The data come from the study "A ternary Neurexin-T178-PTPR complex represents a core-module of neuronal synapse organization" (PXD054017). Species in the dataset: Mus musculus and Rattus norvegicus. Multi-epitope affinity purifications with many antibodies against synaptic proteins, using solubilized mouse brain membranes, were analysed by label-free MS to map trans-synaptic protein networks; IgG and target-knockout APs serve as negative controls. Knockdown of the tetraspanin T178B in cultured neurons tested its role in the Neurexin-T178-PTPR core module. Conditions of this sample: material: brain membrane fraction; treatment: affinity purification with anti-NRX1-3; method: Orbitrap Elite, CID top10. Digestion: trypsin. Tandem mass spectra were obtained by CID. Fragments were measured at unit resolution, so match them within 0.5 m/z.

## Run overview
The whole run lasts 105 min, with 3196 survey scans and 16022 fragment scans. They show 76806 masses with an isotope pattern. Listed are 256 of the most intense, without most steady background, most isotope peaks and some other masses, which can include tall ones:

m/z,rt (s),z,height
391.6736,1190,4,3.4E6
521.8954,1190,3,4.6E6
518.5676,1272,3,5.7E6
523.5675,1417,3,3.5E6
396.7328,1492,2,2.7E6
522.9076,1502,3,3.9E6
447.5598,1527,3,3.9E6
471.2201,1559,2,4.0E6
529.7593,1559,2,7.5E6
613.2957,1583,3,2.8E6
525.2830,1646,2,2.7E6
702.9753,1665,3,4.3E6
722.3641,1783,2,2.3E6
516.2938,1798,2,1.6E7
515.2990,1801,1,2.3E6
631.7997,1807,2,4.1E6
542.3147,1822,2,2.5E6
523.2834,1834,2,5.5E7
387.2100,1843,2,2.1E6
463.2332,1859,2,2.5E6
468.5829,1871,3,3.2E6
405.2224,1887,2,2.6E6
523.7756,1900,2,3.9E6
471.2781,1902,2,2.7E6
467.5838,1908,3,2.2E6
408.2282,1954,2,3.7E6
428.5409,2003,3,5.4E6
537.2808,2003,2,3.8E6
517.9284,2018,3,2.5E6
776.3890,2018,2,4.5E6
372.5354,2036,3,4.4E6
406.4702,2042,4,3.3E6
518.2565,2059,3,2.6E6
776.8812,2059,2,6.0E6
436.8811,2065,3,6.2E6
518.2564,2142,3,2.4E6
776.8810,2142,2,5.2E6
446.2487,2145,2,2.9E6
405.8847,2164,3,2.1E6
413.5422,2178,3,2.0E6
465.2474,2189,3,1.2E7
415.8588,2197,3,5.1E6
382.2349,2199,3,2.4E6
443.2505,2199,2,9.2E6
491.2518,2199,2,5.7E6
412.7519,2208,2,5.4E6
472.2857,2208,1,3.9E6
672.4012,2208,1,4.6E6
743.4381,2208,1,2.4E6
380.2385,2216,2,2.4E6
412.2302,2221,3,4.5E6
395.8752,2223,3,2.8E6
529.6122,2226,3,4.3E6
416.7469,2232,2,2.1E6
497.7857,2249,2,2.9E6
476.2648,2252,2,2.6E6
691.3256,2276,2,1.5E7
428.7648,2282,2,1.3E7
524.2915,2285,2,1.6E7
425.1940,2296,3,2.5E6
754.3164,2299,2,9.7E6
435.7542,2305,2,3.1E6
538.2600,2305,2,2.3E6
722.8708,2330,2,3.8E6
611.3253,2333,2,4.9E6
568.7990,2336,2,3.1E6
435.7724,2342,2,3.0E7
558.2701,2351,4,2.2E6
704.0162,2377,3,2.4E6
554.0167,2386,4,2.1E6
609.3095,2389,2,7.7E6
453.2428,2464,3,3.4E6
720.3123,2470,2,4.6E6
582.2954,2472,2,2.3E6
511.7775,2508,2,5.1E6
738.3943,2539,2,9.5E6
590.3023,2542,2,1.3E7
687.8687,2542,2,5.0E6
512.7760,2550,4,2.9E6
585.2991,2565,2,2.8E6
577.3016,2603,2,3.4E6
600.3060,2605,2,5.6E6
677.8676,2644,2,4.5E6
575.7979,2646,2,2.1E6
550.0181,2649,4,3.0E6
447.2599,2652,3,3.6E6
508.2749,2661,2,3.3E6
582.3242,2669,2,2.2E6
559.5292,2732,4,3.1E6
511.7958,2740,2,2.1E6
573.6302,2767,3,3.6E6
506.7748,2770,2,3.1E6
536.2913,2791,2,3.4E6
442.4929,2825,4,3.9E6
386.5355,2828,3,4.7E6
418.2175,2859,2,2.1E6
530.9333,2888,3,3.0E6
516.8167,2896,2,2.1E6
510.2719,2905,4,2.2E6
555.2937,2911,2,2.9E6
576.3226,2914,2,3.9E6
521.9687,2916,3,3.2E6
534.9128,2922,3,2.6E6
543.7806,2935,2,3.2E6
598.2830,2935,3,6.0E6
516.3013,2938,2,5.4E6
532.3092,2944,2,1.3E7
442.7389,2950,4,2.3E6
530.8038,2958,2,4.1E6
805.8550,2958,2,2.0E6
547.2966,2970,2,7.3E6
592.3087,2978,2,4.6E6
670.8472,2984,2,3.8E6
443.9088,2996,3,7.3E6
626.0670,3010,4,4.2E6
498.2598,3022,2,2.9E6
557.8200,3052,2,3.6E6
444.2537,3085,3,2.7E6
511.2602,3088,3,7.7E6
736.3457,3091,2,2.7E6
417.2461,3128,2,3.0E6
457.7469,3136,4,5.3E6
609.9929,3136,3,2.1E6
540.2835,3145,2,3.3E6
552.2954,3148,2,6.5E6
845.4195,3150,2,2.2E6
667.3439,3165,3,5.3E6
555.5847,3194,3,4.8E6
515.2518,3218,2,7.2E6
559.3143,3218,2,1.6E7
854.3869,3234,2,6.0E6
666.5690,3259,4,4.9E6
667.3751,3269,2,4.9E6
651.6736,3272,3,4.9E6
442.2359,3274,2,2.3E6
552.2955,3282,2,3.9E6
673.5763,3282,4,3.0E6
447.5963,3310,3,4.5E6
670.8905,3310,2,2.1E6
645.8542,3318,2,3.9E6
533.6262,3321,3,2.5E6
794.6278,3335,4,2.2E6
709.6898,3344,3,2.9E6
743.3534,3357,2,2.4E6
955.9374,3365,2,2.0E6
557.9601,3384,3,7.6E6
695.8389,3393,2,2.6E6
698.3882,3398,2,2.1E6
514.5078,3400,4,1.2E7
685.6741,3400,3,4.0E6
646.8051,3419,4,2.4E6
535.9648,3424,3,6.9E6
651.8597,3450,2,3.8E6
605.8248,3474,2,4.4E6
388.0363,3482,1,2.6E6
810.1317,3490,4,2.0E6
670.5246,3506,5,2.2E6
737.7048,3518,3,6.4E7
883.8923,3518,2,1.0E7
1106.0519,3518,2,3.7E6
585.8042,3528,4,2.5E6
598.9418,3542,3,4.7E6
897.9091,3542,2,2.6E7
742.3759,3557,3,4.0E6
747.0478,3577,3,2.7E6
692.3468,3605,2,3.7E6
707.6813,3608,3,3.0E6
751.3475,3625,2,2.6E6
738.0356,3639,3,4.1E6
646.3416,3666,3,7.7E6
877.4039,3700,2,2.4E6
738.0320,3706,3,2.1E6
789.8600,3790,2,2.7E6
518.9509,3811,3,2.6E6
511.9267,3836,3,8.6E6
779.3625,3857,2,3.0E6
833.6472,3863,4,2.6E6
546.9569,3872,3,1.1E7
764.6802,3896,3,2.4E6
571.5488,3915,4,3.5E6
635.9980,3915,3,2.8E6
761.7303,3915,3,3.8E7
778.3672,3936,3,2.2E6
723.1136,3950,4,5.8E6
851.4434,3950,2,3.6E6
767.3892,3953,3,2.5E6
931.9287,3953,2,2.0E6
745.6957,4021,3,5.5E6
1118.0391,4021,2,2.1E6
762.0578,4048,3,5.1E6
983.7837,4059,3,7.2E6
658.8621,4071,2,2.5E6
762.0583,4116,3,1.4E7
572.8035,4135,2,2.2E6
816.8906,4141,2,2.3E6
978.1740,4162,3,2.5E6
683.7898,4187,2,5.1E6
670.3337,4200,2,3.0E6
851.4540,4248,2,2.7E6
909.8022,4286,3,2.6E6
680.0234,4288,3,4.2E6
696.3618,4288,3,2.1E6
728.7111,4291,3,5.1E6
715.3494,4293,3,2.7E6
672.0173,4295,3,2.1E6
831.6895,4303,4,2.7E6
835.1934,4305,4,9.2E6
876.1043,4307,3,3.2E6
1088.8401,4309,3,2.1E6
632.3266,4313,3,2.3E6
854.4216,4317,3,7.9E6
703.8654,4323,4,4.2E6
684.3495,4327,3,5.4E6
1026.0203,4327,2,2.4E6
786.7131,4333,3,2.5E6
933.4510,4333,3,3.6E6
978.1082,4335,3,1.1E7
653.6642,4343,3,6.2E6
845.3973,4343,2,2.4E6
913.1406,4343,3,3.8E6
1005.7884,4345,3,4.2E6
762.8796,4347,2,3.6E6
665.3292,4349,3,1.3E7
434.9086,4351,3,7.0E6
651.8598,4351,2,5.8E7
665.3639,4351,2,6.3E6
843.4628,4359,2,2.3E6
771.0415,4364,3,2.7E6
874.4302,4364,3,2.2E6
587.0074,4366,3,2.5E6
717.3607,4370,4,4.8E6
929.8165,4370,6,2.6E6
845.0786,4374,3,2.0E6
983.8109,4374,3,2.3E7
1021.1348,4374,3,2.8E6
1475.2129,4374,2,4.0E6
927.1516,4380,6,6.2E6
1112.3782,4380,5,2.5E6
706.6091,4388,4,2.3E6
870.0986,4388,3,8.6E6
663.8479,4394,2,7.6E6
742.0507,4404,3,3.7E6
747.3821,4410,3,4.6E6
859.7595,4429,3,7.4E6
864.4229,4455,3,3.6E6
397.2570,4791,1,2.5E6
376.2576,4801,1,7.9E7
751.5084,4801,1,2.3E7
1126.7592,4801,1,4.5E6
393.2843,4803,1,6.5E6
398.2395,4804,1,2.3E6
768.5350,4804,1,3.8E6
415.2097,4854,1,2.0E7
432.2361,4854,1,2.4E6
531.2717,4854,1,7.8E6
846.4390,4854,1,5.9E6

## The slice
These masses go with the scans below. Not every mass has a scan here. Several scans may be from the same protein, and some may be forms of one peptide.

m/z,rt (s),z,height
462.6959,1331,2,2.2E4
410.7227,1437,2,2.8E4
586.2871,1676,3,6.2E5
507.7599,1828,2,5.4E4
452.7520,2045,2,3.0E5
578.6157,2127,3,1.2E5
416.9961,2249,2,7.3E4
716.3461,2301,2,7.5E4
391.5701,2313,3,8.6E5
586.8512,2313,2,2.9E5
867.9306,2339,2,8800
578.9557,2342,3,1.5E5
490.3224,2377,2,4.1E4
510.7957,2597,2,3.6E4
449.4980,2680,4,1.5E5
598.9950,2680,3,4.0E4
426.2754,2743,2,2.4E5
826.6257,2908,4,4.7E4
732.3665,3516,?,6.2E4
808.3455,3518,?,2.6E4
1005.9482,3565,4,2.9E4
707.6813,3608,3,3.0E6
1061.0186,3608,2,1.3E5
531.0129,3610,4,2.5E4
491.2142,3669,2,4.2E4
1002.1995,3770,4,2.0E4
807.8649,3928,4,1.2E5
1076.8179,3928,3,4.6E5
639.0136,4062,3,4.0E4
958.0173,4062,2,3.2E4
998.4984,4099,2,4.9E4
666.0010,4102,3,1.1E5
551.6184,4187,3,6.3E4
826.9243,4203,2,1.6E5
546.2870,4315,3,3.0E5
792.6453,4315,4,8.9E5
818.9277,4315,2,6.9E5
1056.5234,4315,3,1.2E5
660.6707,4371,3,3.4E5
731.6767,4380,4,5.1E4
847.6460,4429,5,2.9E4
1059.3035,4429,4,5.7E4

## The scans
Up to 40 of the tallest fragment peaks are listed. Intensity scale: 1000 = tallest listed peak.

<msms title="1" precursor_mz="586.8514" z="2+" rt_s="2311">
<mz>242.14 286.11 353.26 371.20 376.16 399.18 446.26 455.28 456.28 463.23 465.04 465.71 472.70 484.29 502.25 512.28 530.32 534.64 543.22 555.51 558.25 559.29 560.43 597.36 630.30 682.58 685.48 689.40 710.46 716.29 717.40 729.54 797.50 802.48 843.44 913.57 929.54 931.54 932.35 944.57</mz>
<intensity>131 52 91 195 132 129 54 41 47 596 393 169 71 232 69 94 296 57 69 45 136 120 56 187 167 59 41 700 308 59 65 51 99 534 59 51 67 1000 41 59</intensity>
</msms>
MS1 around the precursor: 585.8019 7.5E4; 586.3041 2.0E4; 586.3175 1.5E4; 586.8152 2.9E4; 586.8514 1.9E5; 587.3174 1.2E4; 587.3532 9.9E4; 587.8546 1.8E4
Annotation:
242.14,b2
353.26,b3-H2O
371.20,b3
376.16,y3
399.18,b7++
446.26,y4-NH3
456.28,a4
463.23,y4
484.29,b4
530.32,y9++
558.25,y5-H2O
597.36,b5
689.40,y6
710.46,b6
797.50,b7
802.48,y7
913.57,y8-H2O
931.54,y8
932.35,y8 isotope
Plausible peptides:
- LKELILSSNR | 99%
Source protein: Leucine-rich repeat transmembrane neuronal protein 3 (Lrrtm3, Q8BZ81)

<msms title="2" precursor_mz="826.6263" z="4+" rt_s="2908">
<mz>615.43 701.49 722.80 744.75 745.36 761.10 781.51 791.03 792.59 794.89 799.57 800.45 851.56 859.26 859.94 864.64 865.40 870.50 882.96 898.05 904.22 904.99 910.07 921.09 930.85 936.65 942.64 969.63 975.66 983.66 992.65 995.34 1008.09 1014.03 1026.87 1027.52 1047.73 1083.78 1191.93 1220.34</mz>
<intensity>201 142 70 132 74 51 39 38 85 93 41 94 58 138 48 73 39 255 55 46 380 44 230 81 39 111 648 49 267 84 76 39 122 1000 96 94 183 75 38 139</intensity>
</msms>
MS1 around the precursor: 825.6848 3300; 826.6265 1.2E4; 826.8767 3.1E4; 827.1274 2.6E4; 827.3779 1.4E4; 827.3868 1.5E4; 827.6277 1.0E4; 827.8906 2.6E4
Annotation:
615.43,y10++
701.49,y12++
794.89,y21+++
859.26,y15++
870.50,y24+++
904.22,y25+++
910.07,y16++
942.64,y26+++
975.66,y27+++
983.66,y17++
1014.03,y28+++
1026.87,y18++
1047.73,y29+++
1083.78,y19++
1220.34,y22++
Plausible peptides:
- YTDVDTGLGTDLSM[Oxidation]TTQSGDLPSKDRDQDR | 99%
Source protein: Voltage-dependent P/Q-type calcium channel subunit alpha-1A (Cacna1a, P97445)

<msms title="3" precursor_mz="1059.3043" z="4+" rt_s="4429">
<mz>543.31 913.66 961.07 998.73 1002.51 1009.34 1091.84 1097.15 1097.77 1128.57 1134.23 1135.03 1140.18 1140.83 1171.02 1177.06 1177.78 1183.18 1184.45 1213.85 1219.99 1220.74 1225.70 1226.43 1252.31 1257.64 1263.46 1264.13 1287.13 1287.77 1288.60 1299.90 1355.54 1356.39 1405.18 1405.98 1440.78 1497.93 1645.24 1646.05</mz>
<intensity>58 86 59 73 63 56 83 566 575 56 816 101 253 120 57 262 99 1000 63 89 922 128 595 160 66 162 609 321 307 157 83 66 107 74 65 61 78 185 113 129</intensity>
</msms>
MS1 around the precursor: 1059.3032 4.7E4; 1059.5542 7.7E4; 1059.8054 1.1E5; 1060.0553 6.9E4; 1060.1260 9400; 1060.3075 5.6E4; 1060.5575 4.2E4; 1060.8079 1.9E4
Annotation:
913.66,y9
998.73,y27+++
1097.15,y30+++
1097.77,y19++
1140.83,b22-H2O++
1225.70,y33+++
1263.46,y34+++
1287.13,y35+++
1287.77,y12-NH3
1288.60,y12-NH3 isotope
1355.54,y24++ or b13
1405.18,y25++
1645.24,y30++
Plausible peptides:
- ASAFALQEQPVVNAVIDDATKEVVYRDYIDISVAVATPR | 90%
Source protein: Dihydrolipoyllysine-residue succinyltransferase component of 2-oxoglutarate dehydrogenase complex, mitochondrial (Dlst, Q9D2G2)

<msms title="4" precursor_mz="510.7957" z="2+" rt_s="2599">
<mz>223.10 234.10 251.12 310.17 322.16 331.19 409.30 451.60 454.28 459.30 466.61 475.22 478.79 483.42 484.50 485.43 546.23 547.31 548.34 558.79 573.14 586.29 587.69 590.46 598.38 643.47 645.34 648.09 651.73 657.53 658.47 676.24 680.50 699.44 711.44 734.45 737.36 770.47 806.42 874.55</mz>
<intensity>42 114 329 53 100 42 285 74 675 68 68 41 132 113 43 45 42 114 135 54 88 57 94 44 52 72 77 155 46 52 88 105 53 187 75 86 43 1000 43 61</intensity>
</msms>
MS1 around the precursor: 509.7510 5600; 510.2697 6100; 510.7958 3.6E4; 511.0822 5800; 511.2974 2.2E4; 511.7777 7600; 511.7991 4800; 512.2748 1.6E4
Annotation:
223.10,a2
234.10,b2-NH3
251.12,b2
310.17,y2
322.16,b3
454.28,y7++
586.29,y4
598.38,b5
699.44,y5
711.44,b6
770.47,y6
874.55,b7
Plausible peptides:
- LHALYLYK | 99%
Source protein: Reticulon-4 receptor-like 1 (Rtn4rl1, Q8K0S5)

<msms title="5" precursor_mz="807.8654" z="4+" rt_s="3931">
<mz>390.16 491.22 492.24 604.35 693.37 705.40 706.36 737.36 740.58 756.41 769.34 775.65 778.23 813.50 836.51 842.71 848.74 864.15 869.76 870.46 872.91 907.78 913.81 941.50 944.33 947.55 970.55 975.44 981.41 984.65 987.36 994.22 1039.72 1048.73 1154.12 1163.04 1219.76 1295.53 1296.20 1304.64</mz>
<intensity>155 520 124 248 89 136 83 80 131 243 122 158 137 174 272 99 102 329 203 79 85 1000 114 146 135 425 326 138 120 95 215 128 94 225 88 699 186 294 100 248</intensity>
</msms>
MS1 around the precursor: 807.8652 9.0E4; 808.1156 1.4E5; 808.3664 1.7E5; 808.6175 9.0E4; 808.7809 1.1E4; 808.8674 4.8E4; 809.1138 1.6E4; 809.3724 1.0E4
Annotation:
390.16,y4
491.22,y5
492.24,y5 isotope
604.35,y6
705.40,y7
778.23,b7
1048.73,b18++
Plausible peptides:
- SFETNAQEDTM[Oxidation]ESHLETELDLSTITSAGR | 90%
Source protein: Leucine-rich repeat transmembrane neuronal protein 3 (Lrrtm3, Q8BZ81)

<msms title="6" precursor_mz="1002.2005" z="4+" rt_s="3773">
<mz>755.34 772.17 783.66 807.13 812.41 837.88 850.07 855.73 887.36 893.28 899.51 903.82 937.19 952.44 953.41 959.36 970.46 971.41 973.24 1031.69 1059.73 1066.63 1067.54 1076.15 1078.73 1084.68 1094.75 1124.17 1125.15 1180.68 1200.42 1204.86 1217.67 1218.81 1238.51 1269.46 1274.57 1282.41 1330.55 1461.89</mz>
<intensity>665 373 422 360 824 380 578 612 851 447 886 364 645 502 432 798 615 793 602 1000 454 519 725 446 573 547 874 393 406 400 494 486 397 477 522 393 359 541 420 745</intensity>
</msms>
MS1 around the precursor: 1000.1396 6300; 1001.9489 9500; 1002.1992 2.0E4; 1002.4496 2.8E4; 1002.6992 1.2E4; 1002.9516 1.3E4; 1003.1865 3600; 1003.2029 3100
Annotation:
755.34,y6
812.41,y7
970.46,y9
1059.73,b18++
1084.68,y10
1124.17,b19++
Plausible peptides:
- QM[Oxidation]TPGTQEFYVDYKPTNTETSEMLLNGTGPC[Carbamidomethyl]TYSK isolated at M+1 | 40%
- QMTPGTQEFYVDYKPTNTETSEM[Oxidation]LLNGTGPC[Carbamidomethyl]TYSK isolated at M+1 | 35%
- QMTP[Oxidation]GTQEFYVDYKPTNTETSEMLLNGTGPC[Carbamidomethyl]TYSK isolated at M+1 | 10%
Same sequence; the site is what is uncertain.
Source protein: Leucine-rich repeat transmembrane neuronal protein 3 (Lrrtm3, Q8BZ81)

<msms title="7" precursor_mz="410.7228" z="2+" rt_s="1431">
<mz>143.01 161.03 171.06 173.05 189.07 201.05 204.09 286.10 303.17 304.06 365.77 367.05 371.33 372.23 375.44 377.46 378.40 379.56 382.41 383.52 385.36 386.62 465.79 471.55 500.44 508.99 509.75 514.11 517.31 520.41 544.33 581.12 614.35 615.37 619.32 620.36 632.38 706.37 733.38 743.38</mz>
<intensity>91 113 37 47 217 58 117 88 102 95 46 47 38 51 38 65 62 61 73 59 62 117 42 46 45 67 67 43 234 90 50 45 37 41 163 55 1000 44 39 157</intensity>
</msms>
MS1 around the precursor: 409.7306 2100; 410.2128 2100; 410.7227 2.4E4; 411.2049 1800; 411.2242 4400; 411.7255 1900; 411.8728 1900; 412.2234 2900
Annotation:
161.03,a2
171.06,b2-H2O
189.07,b2
204.09,y2
286.10,b3-H2O
303.17,y3
304.06,b3
517.31,y5
614.35,y6-H2O
615.37,y6-NH3
632.38,y6
733.38,y7
Plausible peptides:
- STDLTVGK | 99%
Source protein: Voltage-dependent P/Q-type calcium channel subunit alpha-1A (Cacna1a, P97445)

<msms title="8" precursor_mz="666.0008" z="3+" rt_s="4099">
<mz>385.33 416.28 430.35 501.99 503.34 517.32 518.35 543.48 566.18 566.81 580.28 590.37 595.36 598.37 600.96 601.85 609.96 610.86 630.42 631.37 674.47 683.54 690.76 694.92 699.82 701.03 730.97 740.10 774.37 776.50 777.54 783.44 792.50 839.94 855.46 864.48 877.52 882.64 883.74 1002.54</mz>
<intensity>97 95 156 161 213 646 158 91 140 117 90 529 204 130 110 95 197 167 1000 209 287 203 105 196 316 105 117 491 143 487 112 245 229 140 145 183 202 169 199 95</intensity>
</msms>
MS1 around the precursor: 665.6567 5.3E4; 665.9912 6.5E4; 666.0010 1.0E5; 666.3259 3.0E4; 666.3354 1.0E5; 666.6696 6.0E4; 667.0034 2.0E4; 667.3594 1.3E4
Annotation:
385.33,a4
416.28,y3
503.34,y4
590.37,y5
598.37,b6
694.92,b12-H2O++
699.82,y11++
776.50,y6
777.54,y6 isotope
792.50,y13++
877.52,y7
Plausible peptides:
- ISVIGQTM[Oxidation]SWTWSSLQR | 99%
Source protein: Leucine-rich repeat transmembrane neuronal protein 3 (Lrrtm3, Q8BZ81)

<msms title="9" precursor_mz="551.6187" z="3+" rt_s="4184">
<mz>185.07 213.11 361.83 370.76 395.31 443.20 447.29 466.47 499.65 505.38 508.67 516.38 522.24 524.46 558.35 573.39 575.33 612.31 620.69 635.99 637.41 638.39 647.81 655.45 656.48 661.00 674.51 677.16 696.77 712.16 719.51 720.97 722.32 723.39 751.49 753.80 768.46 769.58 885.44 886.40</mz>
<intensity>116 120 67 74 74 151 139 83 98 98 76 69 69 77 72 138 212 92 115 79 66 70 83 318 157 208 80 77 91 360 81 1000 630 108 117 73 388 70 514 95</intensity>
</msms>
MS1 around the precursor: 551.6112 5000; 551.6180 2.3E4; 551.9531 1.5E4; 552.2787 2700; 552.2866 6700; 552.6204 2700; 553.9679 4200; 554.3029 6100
Annotation:
213.11,b2
361.83,y5++
395.31,b4-H2O
443.20,y6++
447.29,y3
466.47,b8++
499.65,y7++
524.46,b5-NH3
558.35,y4-NH3
575.33,y4
620.69,y9++
637.41,b6-H2O
638.39,b6-NH3
655.45,b6
656.48,b6 isotope
696.77,b11++
720.97,y11++
722.32,y5
723.39,y5 isotope
751.49,b7-NH3
753.80,b12++
768.46,b7
769.58,b7 isotope
885.44,y6
886.40,y6 isotope
Plausible peptides:
- LVSLQNLYM[Oxidation]QWNK | 99%
Source protein: Leucine-rich repeat transmembrane neuronal protein 3 (Lrrtm3, Q8BZ81)

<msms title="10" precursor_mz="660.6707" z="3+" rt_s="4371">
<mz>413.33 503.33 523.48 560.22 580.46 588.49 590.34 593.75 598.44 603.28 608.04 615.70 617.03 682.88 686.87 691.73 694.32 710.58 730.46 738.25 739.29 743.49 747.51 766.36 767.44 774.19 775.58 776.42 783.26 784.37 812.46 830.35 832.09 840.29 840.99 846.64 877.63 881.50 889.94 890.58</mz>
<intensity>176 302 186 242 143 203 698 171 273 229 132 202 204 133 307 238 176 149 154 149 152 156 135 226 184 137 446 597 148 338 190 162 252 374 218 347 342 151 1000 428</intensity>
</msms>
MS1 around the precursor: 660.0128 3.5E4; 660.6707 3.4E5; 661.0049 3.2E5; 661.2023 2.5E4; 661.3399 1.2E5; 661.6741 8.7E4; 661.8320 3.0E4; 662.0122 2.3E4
Relative to scan 8, this peptide measures about 15.99 Da lighter. The peaks in common include that scan's b6, y4, y5, y6 and y7. Shifted by that mass, divided by the ion's charge: scan 8's y13++ to 784.37.
Annotation:
413.33,b4
503.33,y4
590.34,y5
598.44,b6
686.87,b12-H2O++
730.46,b13-H2O++
776.42,y6
784.37,y13++
812.46,b8-H2O
840.99,y14++
877.63,y7
890.58,y15++
Plausible peptides:
- ISVIGQTMSWTWSSLQR | 99%
Source protein: Leucine-rich repeat transmembrane neuronal protein 3 (Lrrtm3, Q8BZ81)

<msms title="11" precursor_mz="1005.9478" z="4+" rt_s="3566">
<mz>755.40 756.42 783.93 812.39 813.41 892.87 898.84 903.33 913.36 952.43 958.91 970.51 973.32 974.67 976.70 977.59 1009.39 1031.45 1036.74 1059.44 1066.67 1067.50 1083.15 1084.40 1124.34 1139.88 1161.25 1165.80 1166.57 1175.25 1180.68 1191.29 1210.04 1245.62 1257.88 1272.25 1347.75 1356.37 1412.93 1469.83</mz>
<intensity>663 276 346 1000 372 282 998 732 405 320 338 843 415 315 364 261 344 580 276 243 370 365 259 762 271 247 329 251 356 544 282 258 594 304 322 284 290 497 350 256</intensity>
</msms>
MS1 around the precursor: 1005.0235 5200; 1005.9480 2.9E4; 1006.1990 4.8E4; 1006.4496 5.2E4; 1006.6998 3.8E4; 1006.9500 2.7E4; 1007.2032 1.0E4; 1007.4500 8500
Annotation:
755.40,y6
756.42,y6 isotope
812.39,y7
813.41,y7 isotope
913.36,y8
952.43,y17++
970.51,y9
1009.39,b17++
1059.44,b18++
1084.40,y10
1124.34,b19++
1165.80,b20-H2O++
1180.68,y11-NH3
1356.37,b23++
1412.93,b24++
Plausible peptides:
- QM[Oxidation]TPGTQEFYVDYKPTNTETSEM[Oxidation]LLNGTGPC[Carbamidomethyl]TYSK | 90%
Source protein: Leucine-rich repeat transmembrane neuronal protein 3 (Lrrtm3, Q8BZ81)

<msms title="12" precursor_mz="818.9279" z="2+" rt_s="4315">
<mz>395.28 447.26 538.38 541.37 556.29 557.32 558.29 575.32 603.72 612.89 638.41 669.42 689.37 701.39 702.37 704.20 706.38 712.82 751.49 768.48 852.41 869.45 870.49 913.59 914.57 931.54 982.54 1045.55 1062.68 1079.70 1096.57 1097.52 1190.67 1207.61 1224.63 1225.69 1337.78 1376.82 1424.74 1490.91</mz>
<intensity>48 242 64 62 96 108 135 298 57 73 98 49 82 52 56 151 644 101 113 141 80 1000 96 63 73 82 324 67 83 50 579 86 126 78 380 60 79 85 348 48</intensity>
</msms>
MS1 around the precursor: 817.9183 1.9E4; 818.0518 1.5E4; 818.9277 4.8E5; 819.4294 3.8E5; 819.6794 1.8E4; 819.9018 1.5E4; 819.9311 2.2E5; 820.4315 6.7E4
Compared with scan 9, the neutral mass is about 15.99 Da lighter. Shared peaks include scan 9's b7, y3 and y4. Shifted by that mass, divided by the ion's charge: scan 9's y5 to 706.38, y6 to 869.45, y9++ to 612.89, y11++ to 712.82.
Annotation:
395.28,b4-H2O
447.26,y3
541.37,b5
557.32,y4-H2O
558.29,y4-NH3
575.32,y4
612.89,y9++
638.41,b6-NH3
669.42,y10++
689.37,y5-NH3
706.38,y5
712.82,y11++
751.49,b7-NH3
768.48,b7
852.41,y6-NH3
869.45,y6
870.49,y6 isotope
913.59,b8-H2O
914.57,b8-NH3
931.54,b8
982.54,y7
1045.55,b9-NH3
1062.68,b9
1096.57,y8
1097.52,y8 isotope
1190.67,b10
1207.61,y9-NH3
1224.63,y9
1225.69,y9 isotope
1337.78,y10
1376.82,b11
1424.74,y11
1490.91,b12
Plausible peptides:
- LVSLQNLYMQWNK | 99%
Source protein: Leucine-rich repeat transmembrane neuronal protein 3 (Lrrtm3, Q8BZ81)

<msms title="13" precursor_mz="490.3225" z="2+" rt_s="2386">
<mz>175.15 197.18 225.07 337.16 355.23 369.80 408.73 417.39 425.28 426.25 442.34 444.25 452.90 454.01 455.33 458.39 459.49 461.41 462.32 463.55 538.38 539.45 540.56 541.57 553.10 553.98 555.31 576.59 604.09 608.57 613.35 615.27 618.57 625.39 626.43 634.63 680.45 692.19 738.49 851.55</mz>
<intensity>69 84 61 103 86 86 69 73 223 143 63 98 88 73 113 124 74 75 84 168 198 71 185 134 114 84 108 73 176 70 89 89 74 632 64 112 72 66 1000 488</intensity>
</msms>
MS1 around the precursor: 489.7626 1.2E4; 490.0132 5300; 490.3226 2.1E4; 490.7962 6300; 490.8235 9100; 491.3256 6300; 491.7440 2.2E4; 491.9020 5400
Annotation:
175.15,y1
225.07,b2-NH3
355.23,b3
369.80,y6++
417.39,y7-H2O++
425.28,y3
442.34,b4
538.38,y4
539.45,y4 isotope
555.31,b5
625.39,y5
626.43,y5 isotope
738.49,y6
851.55,y7
Plausible peptides:
- KLLSLHLR | 99%
Source protein: Leucine-rich repeat transmembrane neuronal protein 3 (Lrrtm3, Q8BZ81)

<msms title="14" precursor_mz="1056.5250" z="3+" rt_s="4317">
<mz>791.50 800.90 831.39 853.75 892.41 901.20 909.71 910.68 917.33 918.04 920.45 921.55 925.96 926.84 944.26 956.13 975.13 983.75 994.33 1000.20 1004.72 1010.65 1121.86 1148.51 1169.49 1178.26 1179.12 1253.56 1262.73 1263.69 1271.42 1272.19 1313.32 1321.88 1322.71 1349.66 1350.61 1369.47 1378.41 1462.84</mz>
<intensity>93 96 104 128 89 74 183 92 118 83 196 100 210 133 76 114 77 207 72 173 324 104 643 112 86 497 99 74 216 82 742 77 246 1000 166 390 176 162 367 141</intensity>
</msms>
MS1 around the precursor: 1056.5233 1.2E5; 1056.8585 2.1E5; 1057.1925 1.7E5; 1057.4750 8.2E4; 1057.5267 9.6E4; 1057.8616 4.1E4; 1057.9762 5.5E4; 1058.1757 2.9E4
Annotation:
791.50,y7
800.90,y14++
831.39,b21+++
853.75,b14++
901.20,b15-H2O++
920.45,y8
921.55,y8 isotope
925.96,y16++
983.75,y17++
1000.20,y25+++
1010.65,b17++
1121.86,y19++
1148.51,y10
1178.26,y20++
1262.73,y11
1263.69,y11 isotope
1271.42,y21++
1321.88,y22++
1349.66,y12
1350.61,y12 isotope
1369.47,y23-H2O++
1378.41,y23++
1462.84,y13
Plausible peptides:
- GLNQLTWLYLDHNHISNIDENAFNGIR | 99%
Source protein: Leucine-rich repeat transmembrane neuronal protein 3 (Lrrtm3, Q8BZ81)

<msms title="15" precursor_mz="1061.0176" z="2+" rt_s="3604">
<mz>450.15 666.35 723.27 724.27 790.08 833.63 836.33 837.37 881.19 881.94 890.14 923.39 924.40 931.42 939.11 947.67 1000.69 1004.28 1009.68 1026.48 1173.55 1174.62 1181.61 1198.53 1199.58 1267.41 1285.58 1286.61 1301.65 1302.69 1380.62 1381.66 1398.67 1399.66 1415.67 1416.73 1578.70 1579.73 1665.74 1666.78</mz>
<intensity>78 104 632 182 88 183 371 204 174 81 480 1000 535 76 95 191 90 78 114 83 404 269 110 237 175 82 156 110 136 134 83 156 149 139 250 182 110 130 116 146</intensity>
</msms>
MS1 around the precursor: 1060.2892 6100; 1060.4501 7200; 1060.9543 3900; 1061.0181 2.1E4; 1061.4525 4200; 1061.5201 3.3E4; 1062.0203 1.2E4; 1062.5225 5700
Annotation:
450.15,y3
666.35,y5
723.27,y6
724.27,y6 isotope
790.08,y13++
833.63,y14++
836.33,y7
837.37,y7 isotope
890.14,y15++
923.39,y8
924.40,y8 isotope
931.42,b8-NH3
947.67,y16++
1004.28,y17++
1173.55,y10
1174.62,y10 isotope
1181.61,b10-NH3
1198.53,b10
1199.58,b10 isotope
1285.58,b11
1286.61,b11 isotope
1301.65,y11
1302.69,y11 isotope
1380.62,b12-H2O
1381.66,b12-NH3
1398.67,b12
1399.66,b12 isotope
1415.67,y12
1416.73,y12 isotope
1578.70,y13
1579.73,y13 isotope
1665.74,y14
1666.78,y14 isotope
Plausible peptides:
- NLDLSYNQLHSLGSEQFR | 99%
Source protein: Leucine-rich repeat transmembrane neuronal protein 3 (Lrrtm3, Q8BZ81)

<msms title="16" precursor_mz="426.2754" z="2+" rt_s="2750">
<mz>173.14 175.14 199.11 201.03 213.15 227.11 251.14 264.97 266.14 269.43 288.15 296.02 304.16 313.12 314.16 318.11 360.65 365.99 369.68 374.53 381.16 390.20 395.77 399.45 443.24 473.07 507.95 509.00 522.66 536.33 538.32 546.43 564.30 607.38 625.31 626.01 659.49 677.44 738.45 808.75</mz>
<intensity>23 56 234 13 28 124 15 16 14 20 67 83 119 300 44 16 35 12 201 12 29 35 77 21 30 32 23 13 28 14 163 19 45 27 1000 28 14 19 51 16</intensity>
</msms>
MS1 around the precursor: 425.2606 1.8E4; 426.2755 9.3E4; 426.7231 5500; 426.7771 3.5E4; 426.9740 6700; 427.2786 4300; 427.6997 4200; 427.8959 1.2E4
Against scan 13, the neutral mass is about 128.09 Da lighter. Shared peaks include scan 13's y1, y4, y5, y6 and y6++. Shifted by that mass: that scan's b3 to 227.11 (b2 here), b4 to 314.16 (b3 here).
Annotation:
175.14,y1
199.11,a2
227.11,b2
288.15,y2
296.02,b3-H2O
304.16,y5-H2O++
313.12,y5++
314.16,b3
360.65,y6-H2O++
369.68,y6++
538.32,y4
564.30,b5
607.38,y5-H2O
625.31,y5
677.44,b6
738.45,y6
Plausible peptides:
- LLSLHLR | 98%
Source protein: Leucine-rich repeat transmembrane neuronal protein 3 (Lrrtm3, Q8BZ81)

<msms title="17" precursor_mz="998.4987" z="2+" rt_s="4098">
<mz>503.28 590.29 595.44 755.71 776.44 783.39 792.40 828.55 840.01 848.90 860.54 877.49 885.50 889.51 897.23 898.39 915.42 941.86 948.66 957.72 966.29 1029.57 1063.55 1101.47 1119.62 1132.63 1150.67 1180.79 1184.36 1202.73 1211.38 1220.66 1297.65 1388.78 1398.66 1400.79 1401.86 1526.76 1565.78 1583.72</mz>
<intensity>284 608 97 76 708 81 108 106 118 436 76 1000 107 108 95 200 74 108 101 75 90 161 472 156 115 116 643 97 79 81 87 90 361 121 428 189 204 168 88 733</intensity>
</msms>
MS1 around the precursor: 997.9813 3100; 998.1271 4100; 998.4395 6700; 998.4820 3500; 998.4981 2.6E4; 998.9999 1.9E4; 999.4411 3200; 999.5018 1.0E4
Same neutral mass as scan 8, in a different charge state and at about the same time. Shared peaks include scan 8's y4, y5, y6, y7 and y13++.
Annotation:
503.28,y4
590.29,y5
776.44,y6
783.39,y13-H2O++
792.40,y13++
828.55,b8-H2O
840.01,y14-H2O++
848.90,y14++
860.54,y7-NH3
877.49,y7
889.51,y15-H2O++
898.39,y15++
915.42,b9-H2O
941.86,y16++
1063.55,y8
1119.62,b10
1132.63,y9-H2O
1150.67,y9
1220.66,b11
1297.65,y10
1388.78,b12-H2O
1398.66,y11
1526.76,y12
1565.78,y13-H2O
1583.72,y13
Plausible peptides:
- ISVIGQTM[Oxidation]SWTWSSLQR | 99%
Source protein: Leucine-rich repeat transmembrane neuronal protein 3 (Lrrtm3, Q8BZ81)

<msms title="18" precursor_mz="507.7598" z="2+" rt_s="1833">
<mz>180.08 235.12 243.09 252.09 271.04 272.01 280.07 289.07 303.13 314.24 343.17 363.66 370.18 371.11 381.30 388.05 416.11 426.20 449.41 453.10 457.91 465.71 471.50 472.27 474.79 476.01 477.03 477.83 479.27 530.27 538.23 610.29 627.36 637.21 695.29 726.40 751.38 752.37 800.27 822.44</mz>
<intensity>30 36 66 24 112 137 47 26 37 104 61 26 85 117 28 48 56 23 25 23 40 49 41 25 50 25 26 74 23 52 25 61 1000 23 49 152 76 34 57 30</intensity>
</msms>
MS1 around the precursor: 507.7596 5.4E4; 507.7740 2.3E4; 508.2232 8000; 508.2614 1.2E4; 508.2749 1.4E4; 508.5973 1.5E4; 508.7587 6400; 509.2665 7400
Annotation:
271.04,b2-H2O
272.01,b2-NH3
289.07,b2
303.13,y2
314.24,y5++
363.66,y6++
370.18,b3-H2O
371.11,b3-NH3
388.05,b3
416.11,y3
530.27,y4
610.29,y5-NH3
627.36,y5
695.29,b6-NH3
726.40,y6
822.44,b7-H2O
Plausible peptides:
- QC[Carbamidomethyl]VPNLQR | 99%
Source protein: Leucine-rich repeat transmembrane neuronal protein 3 (Lrrtm3, Q8BZ81)

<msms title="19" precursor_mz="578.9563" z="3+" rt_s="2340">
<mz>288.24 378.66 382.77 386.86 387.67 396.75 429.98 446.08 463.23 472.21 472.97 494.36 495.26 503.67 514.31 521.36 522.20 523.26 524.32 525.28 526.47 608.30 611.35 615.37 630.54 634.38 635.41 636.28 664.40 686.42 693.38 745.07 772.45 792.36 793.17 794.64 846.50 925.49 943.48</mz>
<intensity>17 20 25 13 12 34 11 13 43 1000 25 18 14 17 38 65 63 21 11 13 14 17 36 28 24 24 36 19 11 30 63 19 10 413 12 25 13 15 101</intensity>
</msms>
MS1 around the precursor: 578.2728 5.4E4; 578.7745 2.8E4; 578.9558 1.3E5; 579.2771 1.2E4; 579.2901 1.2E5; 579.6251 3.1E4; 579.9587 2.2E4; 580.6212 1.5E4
Annotation:
396.75,b8++
463.23,y8-H2O++
472.21,y8++
514.31,y4
611.35,b12++
615.37,y5
635.41,y12-H2O++
686.42,y6
693.38,b7
792.36,b8
793.17,b8 isotope
794.64,y15++
943.48,y8
Plausible peptides:
- FRGSSSAVPC[Carbamidomethyl]ATPELR | 99%
Source protein: Reticulon-4 receptor-like 1 (Rtn4rl1, Q8K0S5)

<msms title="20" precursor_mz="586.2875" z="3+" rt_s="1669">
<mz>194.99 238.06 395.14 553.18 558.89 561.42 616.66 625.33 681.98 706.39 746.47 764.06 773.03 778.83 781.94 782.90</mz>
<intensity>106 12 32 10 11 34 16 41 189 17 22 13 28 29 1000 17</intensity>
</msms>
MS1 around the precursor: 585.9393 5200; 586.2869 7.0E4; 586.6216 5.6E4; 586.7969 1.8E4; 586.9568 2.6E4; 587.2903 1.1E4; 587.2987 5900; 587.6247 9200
Annotation:
681.98,b12-H2O++
746.47,y13++
Plausible peptides:
- QHKIEDADIAC[Carbamidomethyl]VTEK | 90%
Source protein: Uncharacterized protein (Cimip6, A6JQC7, Rattus norvegicus)

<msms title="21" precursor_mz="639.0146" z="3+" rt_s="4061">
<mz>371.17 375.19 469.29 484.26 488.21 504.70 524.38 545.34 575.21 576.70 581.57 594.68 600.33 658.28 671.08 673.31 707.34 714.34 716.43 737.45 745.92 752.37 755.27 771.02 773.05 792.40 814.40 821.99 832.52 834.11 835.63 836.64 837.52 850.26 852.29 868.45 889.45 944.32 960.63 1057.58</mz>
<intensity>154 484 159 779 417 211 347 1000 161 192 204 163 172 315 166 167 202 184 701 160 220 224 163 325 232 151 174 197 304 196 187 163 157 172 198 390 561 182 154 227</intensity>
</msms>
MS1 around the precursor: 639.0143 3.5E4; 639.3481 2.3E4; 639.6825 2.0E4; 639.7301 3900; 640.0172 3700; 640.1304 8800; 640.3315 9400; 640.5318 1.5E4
Annotation:
371.17,b3
375.19,y3
469.29,b9-H2O++
484.26,b4
488.21,y4
504.70,b10-H2O++
524.38,y10++
545.34,y5
658.28,y6
707.34,y14-H2O++
714.34,b14++
716.43,y14++
737.45,b7-H2O
755.27,b7
771.02,b15++
773.05,y15++
814.40,b16++ or y7-H2O
832.52,y7
868.45,b8
889.45,y8
960.63,y9
Plausible peptides:
- LQEIPSSISAGC[Propionamide]LGLSLR | 90%
Source protein: Leucine-rich repeat transmembrane neuronal protein 3 (Lrrtm3, Q8BZ81)

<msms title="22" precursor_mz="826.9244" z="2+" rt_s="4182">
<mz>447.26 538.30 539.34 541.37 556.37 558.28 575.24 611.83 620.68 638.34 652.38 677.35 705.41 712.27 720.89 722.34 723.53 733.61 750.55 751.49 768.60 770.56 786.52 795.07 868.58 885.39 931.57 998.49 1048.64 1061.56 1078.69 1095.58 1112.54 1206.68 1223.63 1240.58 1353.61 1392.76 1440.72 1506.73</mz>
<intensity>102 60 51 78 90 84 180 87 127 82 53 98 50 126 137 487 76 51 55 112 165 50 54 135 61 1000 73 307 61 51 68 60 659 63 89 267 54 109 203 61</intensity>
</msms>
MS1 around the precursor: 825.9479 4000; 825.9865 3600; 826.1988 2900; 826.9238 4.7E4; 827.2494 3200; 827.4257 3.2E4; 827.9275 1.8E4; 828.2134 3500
The same neutral mass as scan 9, at another charge and at about the same time. Shared peaks include scan 9's b7, y3, y4, y5, y6, y9++ and y11++.
Annotation:
447.26,y3
541.37,b5
558.28,y4-NH3
575.24,y4
620.68,y9++
638.34,b6-NH3
677.35,y10++
705.41,y5-NH3
720.89,y11++
722.34,y5
723.53,y5 isotope
750.55,b7-H2O
751.49,b7-NH3
768.60,b7
770.56,y12++
885.39,y6
931.57,b8
998.49,y7
1061.56,b9-NH3
1078.69,b9
1095.58,y8-NH3
1112.54,y8
1206.68,b10
1223.63,y9-NH3
1240.58,y9
1353.61,y10
1392.76,b11
1440.72,y11
1506.73,b12
Plausible peptides:
- LVSLQNLYM[Oxidation]QWNK | 99%
Source protein: Leucine-rich repeat transmembrane neuronal protein 3 (Lrrtm3, Q8BZ81)

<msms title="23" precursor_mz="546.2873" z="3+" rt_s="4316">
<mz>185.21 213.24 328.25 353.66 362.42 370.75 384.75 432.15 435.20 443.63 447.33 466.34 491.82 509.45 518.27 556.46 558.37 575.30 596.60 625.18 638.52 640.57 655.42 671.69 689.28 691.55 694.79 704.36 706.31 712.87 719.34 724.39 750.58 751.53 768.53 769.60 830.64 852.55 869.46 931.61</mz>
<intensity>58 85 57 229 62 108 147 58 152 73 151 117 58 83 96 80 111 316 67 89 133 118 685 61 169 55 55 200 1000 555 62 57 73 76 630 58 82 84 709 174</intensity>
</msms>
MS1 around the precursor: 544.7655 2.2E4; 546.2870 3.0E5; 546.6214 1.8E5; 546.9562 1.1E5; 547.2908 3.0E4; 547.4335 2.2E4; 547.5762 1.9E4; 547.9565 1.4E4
Same neutral mass as scan 12, in a different charge state and at about the same time. Shared peaks include scan 12's b7, b8, y3, y4, y5, y6 and y11++.
Annotation:
185.21,a2
213.24,b2
328.25,b6++
353.66,y5++
384.75,b7++
435.20,y6++
447.33,y3
466.34,b8++
491.82,y7++
558.37,y4-NH3
575.30,y4
655.42,b6
689.28,b11++ or y5-NH3
706.31,y5
712.87,y11++
750.58,b7-H2O
751.53,b7-NH3
768.53,b7
769.60,b7 isotope
869.46,y6
931.61,b8
Plausible peptides:
- LVSLQNLYMQWNK | 99%
Source protein: Leucine-rich repeat transmembrane neuronal protein 3 (Lrrtm3, Q8BZ81)

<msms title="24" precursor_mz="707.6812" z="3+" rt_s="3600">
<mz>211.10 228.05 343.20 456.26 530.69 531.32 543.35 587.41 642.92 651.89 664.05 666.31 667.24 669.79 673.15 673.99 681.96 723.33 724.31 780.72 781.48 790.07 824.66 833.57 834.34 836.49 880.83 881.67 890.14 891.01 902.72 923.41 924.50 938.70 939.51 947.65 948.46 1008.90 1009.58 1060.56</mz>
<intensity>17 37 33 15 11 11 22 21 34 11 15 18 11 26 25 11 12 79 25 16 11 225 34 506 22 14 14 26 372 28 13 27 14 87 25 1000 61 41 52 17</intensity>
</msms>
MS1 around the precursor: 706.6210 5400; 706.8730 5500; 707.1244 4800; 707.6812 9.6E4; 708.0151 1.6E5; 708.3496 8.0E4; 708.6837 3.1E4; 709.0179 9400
The same neutral mass as scan 15, in a different charge state and at about the same time. Shared peaks include that scan's y6, y8, y13++, y14++, y15++ and y16++.
Annotation:
228.05,b2
343.20,b3
456.26,b4
543.35,b5
587.41,y10++
669.79,y17+++
723.33,y6
724.31,y6 isotope
790.07,y13++
833.57,y14++
890.14,y15++
923.41,y8
924.50,y8 isotope
938.70,y16-H2O++
947.65,y16++
948.46,b8
1060.56,y9
Plausible peptides:
- NLDLSYNQLHSLGSEQFR | 99%
Source protein: Leucine-rich repeat transmembrane neuronal protein 3 (Lrrtm3, Q8BZ81)

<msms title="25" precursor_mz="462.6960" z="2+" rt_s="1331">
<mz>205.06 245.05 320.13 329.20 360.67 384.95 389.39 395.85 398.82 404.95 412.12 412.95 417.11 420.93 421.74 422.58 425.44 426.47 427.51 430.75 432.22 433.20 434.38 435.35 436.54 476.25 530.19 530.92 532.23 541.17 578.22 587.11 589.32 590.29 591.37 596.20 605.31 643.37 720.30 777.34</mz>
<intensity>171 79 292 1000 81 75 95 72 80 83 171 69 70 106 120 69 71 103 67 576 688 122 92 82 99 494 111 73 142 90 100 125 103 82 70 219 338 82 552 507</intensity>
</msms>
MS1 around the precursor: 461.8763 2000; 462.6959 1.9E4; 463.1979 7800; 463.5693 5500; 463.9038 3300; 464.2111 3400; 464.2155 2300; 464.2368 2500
Annotation:
205.06,b2
320.13,b3
329.20,y3
360.67,y6++
389.39,y7++
476.25,y4
578.22,b5-H2O
596.20,b5
605.31,y5
720.30,y6
777.34,y7
Plausible peptides:
- FGDEM[Oxidation]PGR | 99%
Source protein: Voltage-dependent P/Q-type calcium channel subunit alpha-1A (Cacna1a, P97445)

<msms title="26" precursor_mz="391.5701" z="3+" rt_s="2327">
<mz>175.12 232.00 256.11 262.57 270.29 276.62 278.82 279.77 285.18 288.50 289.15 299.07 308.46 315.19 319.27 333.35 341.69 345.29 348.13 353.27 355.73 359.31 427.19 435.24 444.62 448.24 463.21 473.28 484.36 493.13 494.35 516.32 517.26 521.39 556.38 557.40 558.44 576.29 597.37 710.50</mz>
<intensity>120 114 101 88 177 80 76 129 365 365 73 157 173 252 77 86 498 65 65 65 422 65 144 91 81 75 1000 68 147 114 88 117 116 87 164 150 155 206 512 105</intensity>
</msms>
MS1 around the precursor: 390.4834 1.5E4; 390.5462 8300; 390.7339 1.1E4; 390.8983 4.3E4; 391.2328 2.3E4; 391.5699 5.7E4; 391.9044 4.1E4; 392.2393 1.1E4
Same neutral mass as scan 1, at another charge and at about the same time. The peaks in common include that scan's b4, b5, b6 and y4.
Annotation:
175.12,y1
279.77,y5-H2O++
288.50,y5++
289.15,y2
299.07,b5++
345.29,y6++
353.27,b3-H2O
355.73,b6++
463.21,y4
484.36,b4
576.29,y5
597.37,b5
710.50,b6
Plausible peptides:
- LKELILSSNR | 98%
Source protein: Leucine-rich repeat transmembrane neuronal protein 3 (Lrrtm3, Q8BZ81)

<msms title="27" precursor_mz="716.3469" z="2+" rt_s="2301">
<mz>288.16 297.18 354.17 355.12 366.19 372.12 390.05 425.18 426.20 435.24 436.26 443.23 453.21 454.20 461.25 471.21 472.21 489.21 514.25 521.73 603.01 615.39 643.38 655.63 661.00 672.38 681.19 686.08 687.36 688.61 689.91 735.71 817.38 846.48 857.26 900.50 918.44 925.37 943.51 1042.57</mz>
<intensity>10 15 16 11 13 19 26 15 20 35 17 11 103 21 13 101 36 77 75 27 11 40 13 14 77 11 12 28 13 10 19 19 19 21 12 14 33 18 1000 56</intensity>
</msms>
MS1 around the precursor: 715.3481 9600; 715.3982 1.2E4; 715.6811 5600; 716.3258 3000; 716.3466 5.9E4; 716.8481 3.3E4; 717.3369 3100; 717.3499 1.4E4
Compared with scan 19, the neutral mass is about 303.17 Da lighter. The peaks in common include scan 19's y4, y5 and y8. Moved by the same mass: scan 19's b7 to 390.05 (b5 here), b8 to 489.21 (b6 here).
Annotation:
390.05,b5
471.21,b6-H2O
472.21,b6-H2O isotope
489.21,b6
514.25,y4
521.73,y9++
615.39,y5
846.48,y7
918.44,b10
943.51,y8
1042.57,y9
Plausible peptides:
- GSSSAVPC[Carbamidomethyl]ATPELR | 99%
Source protein: Reticulon-4 receptor-like 1 (Rtn4rl1, Q8K0S5)

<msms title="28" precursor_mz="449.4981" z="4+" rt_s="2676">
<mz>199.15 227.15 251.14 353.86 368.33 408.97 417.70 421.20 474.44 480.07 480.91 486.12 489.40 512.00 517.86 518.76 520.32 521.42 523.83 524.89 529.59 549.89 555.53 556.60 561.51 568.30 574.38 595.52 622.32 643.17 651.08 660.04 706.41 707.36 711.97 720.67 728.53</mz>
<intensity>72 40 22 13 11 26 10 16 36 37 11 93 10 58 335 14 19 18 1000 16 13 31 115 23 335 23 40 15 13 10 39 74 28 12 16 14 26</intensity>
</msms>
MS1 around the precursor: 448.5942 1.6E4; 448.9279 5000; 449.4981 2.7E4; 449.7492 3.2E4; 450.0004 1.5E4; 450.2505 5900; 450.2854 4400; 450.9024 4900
Annotation:
199.15,a2
227.15,b2
474.44,y7++
486.12,y11+++
517.86,y12-H2O+++
523.83,y12+++
555.53,y13-H2O+++
561.51,y13+++
660.04,y10++
706.41,y5
707.36,y5 isotope
728.53,y11++
Plausible peptides:
- LLLHENQLQWVHHK | 99%
Source protein: Reticulon-4 receptor-like 1 (Rtn4rl1, Q8K0S5)

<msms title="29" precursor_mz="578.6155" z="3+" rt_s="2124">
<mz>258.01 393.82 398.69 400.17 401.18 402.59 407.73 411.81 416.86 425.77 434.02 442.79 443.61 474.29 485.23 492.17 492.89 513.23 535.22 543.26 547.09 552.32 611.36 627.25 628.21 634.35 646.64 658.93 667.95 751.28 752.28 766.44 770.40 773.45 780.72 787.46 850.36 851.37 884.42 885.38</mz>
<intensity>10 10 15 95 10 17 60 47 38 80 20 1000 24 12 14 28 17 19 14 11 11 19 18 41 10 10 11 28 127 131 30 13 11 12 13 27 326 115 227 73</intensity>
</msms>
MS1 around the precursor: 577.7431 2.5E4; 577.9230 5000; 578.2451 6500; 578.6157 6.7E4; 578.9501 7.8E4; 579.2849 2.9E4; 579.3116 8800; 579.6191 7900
Annotation:
400.17,y3
401.18,y3 isotope
416.86,b8-H2O++
425.77,b8++
442.79,y7++
492.17,y8++
627.25,y5
628.21,y5 isotope
658.93,b12-H2O++
667.95,b12++
751.28,b7
752.28,b7 isotope
787.46,y6
850.36,b8
851.37,b8 isotope
884.42,y7
885.38,y7 isotope
Plausible peptides:
- FRGSSSEVPC[Carbamidomethyl]NLPQR | 99%
Source protein: Reticulon-4 receptor (Rtn4r, Q99PI8)

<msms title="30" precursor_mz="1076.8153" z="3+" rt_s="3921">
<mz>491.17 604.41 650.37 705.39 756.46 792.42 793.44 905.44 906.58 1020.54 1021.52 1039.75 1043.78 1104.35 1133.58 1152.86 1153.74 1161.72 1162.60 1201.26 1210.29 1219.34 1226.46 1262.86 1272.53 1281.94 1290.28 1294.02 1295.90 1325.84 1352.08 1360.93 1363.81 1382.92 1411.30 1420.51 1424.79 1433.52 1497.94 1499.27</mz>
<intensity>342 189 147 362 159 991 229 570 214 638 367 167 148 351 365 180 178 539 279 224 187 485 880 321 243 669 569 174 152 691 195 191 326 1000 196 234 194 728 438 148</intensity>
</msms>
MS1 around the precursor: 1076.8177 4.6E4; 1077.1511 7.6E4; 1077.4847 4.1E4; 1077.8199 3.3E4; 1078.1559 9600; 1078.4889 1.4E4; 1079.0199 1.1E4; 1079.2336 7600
Same neutral mass as scan 5, at another charge and at about the same time. The peaks in common include that scan's y5, y6 and y7.
Annotation:
491.17,y5
604.41,y6
650.37,b6
705.39,y7
792.42,y8
793.44,y8 isotope
905.44,y9
906.58,y9 isotope
1020.54,y10
1021.52,y10 isotope
1039.75,b18-H2O++ or b18-NH3++
1104.35,y20++
1133.58,y11
1161.72,y21++
1210.29,b21-H2O++
1219.34,b21++
1226.46,y22++
1262.86,b22++ or y12
1290.28,y23++
1325.84,y24++
1360.93,b24-H2O++ or b24-NH3++
1363.81,y13
1382.92,y25++
1411.30,b25-H2O++
1420.51,b25++
1433.52,y26++
1497.94,y27++
1499.27,b27++
Plausible peptides:
- SFETNAQEDTM[Oxidation]ESHLETELDLSTITSAGR | 99%
Source protein: Leucine-rich repeat transmembrane neuronal protein 3 (Lrrtm3, Q8BZ81)

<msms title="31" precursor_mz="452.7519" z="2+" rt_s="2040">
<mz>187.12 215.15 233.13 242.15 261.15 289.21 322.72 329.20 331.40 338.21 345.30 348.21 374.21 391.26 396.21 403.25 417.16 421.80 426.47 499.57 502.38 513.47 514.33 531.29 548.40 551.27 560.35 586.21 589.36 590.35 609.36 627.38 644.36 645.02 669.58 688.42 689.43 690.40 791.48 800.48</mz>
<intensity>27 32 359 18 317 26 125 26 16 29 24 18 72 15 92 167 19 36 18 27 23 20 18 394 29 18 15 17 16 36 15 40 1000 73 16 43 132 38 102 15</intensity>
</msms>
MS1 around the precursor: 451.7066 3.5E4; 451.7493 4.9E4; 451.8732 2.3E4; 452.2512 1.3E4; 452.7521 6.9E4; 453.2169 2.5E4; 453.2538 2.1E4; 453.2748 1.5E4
Annotation:
233.13,a2
261.15,b2
289.21,y2
322.72,y5++
374.21,b3
396.21,y6++
403.25,y3
502.38,b4
531.29,y4
627.38,y5-NH3
644.36,y5
791.48,y6
Plausible peptides:
- IFLQNNR | 99%
Source protein: Reticulon-4 receptor-like 1 (Rtn4rl1, Q8K0S5)

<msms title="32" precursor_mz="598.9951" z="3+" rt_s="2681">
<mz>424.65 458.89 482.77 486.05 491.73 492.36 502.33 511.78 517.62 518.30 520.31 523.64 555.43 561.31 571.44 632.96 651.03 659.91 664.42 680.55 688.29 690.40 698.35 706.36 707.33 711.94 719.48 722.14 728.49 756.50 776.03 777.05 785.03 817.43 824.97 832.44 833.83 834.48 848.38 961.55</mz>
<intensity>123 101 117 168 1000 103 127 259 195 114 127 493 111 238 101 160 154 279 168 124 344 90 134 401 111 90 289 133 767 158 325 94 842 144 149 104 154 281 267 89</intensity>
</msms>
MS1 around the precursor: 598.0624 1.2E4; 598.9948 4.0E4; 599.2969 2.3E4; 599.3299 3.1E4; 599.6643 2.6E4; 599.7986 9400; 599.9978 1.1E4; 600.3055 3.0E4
Same neutral mass as scan 28, in a different charge state and at about the same time. Shared peaks include scan 28's y5, y10++, y11++ and y12+++.
Annotation:
424.65,b7++
502.33,y4-H2O
520.31,y4
523.64,y12+++
659.91,y10++
688.29,b11++ or y5-H2O
706.36,y5
707.33,y5 isotope
728.49,y11++
756.50,b12++
785.03,y12++
817.43,y6-NH3
824.97,b13++
834.48,y6
848.38,b7
961.55,b8
Plausible peptides:
- LLLHENQLQWVHHK | 99%
Source protein: Reticulon-4 receptor-like 1 (Rtn4rl1, Q8K0S5)

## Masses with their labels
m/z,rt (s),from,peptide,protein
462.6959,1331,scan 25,FGDEM[Oxidation]PGR,Cacna1a
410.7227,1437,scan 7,STDLTVGK,Cacna1a
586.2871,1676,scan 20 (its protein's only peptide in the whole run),QHKIEDADIAC[Carbamidomethyl]VTEK,Cimip6 (rests on one peptide)
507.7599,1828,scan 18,QC[Carbamidomethyl]VPNLQR,Lrrtm3
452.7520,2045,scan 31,IFLQNNR,Rtn4rl1
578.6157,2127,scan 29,FRGSSSEVPC[Carbamidomethyl]NLPQR,Rtn4r
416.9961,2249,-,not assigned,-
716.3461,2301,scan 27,GSSSAVPC[Carbamidomethyl]ATPELR,Rtn4rl1
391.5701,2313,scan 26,LKELILSSNR,Lrrtm3
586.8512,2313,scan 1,LKELILSSNR,Lrrtm3
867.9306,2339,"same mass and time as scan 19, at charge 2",FRGSSSAVPC[Carbamidomethyl]ATPELR,Rtn4rl1
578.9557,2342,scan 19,FRGSSSAVPC[Carbamidomethyl]ATPELR,Rtn4rl1
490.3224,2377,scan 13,KLLSLHLR,Lrrtm3
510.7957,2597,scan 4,LHALYLYK,Rtn4rl1
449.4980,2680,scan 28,LLLHENQLQWVHHK,Rtn4rl1
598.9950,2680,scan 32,LLLHENQLQWVHHK,Rtn4rl1
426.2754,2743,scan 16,LLSLHLR,Lrrtm3
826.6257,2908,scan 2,YTDVDTGLGTDLSM[Oxidation]TTQSGDLPSKDRDQDR,Cacna1a
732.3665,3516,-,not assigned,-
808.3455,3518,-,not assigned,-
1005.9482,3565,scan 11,QM[Oxidation]TPGTQEFYVDYKPTNTETSEM[Oxidation]LLNGTGPC[Carbamidomethyl]TYSK,Lrrtm3
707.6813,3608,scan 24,NLDLSYNQLHSLGSEQFR,Lrrtm3
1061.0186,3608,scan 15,NLDLSYNQLHSLGSEQFR,Lrrtm3
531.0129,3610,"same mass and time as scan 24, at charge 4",NLDLSYNQLHSLGSEQFR,Lrrtm3
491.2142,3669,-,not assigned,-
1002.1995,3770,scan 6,QM[Oxidation]TPGTQEFYVDYKPTNTETSEMLLNGTGPC[Carbamidomethyl]TYSK isolated at M+1 (site uncertain),Lrrtm3
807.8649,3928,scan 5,SFETNAQEDTM[Oxidation]ESHLETELDLSTITSAGR,Lrrtm3
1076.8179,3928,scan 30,SFETNAQEDTM[Oxidation]ESHLETELDLSTITSAGR,Lrrtm3
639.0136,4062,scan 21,LQEIPSSISAGC[Propionamide]LGLSLR,Lrrtm3
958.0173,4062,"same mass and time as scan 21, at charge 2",LQEIPSSISAGC[Propionamide]LGLSLR,Lrrtm3
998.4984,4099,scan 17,ISVIGQTM[Oxidation]SWTWSSLQR,Lrrtm3
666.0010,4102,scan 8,ISVIGQTM[Oxidation]SWTWSSLQR,Lrrtm3
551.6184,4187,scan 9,LVSLQNLYM[Oxidation]QWNK,Lrrtm3
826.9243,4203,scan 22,LVSLQNLYM[Oxidation]QWNK,Lrrtm3
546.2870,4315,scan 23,LVSLQNLYMQWNK,Lrrtm3
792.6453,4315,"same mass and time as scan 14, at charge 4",GLNQLTWLYLDHNHISNIDENAFNGIR,Lrrtm3
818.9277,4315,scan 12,LVSLQNLYMQWNK,Lrrtm3
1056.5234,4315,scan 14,GLNQLTWLYLDHNHISNIDENAFNGIR,Lrrtm3
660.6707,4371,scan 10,ISVIGQTMSWTWSSLQR,Lrrtm3
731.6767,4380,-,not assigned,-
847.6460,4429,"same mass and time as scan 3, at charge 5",ASAFALQEQPVVNAVIDDATKEVVYRDYIDISVAVATPR,Dlst
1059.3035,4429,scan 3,ASAFALQEQPVVNAVIDDATKEVVYRDYIDISVAVATPR,Dlst

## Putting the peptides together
- Scans 1, 5, 6, 8, 9, 10, 11, 12, 13, 14, 15, 16, 17, 18, 21, 22, 23, 24, 26 and 30: 11 peptides of Leucine-rich repeat transmembrane neuronal protein 3 (Lrrtm3, Q8BZ81). These scans cover residues 52-69, 83-109, 111-120, 137-154, 158-165, 228-257, 275-282, 472-506 and 545-573 of its 582 residues.
- Scans 2, 7 and 25: 3 peptides of Voltage-dependent P/Q-type calcium channel subunit alpha-1A (Cacna1a, P97445). These scans cover residues 4-11, 1899-1906 and 2122-2151 of its 2368 residues.
- Scans 4, 19, 27, 28, 31 and 32: 5 peptides of Reticulon-4 receptor-like 1 (Rtn4rl1, Q8K0S5). These scans cover residues 59-65, 127-134, 202-215 and 273-288 of its 445 residues.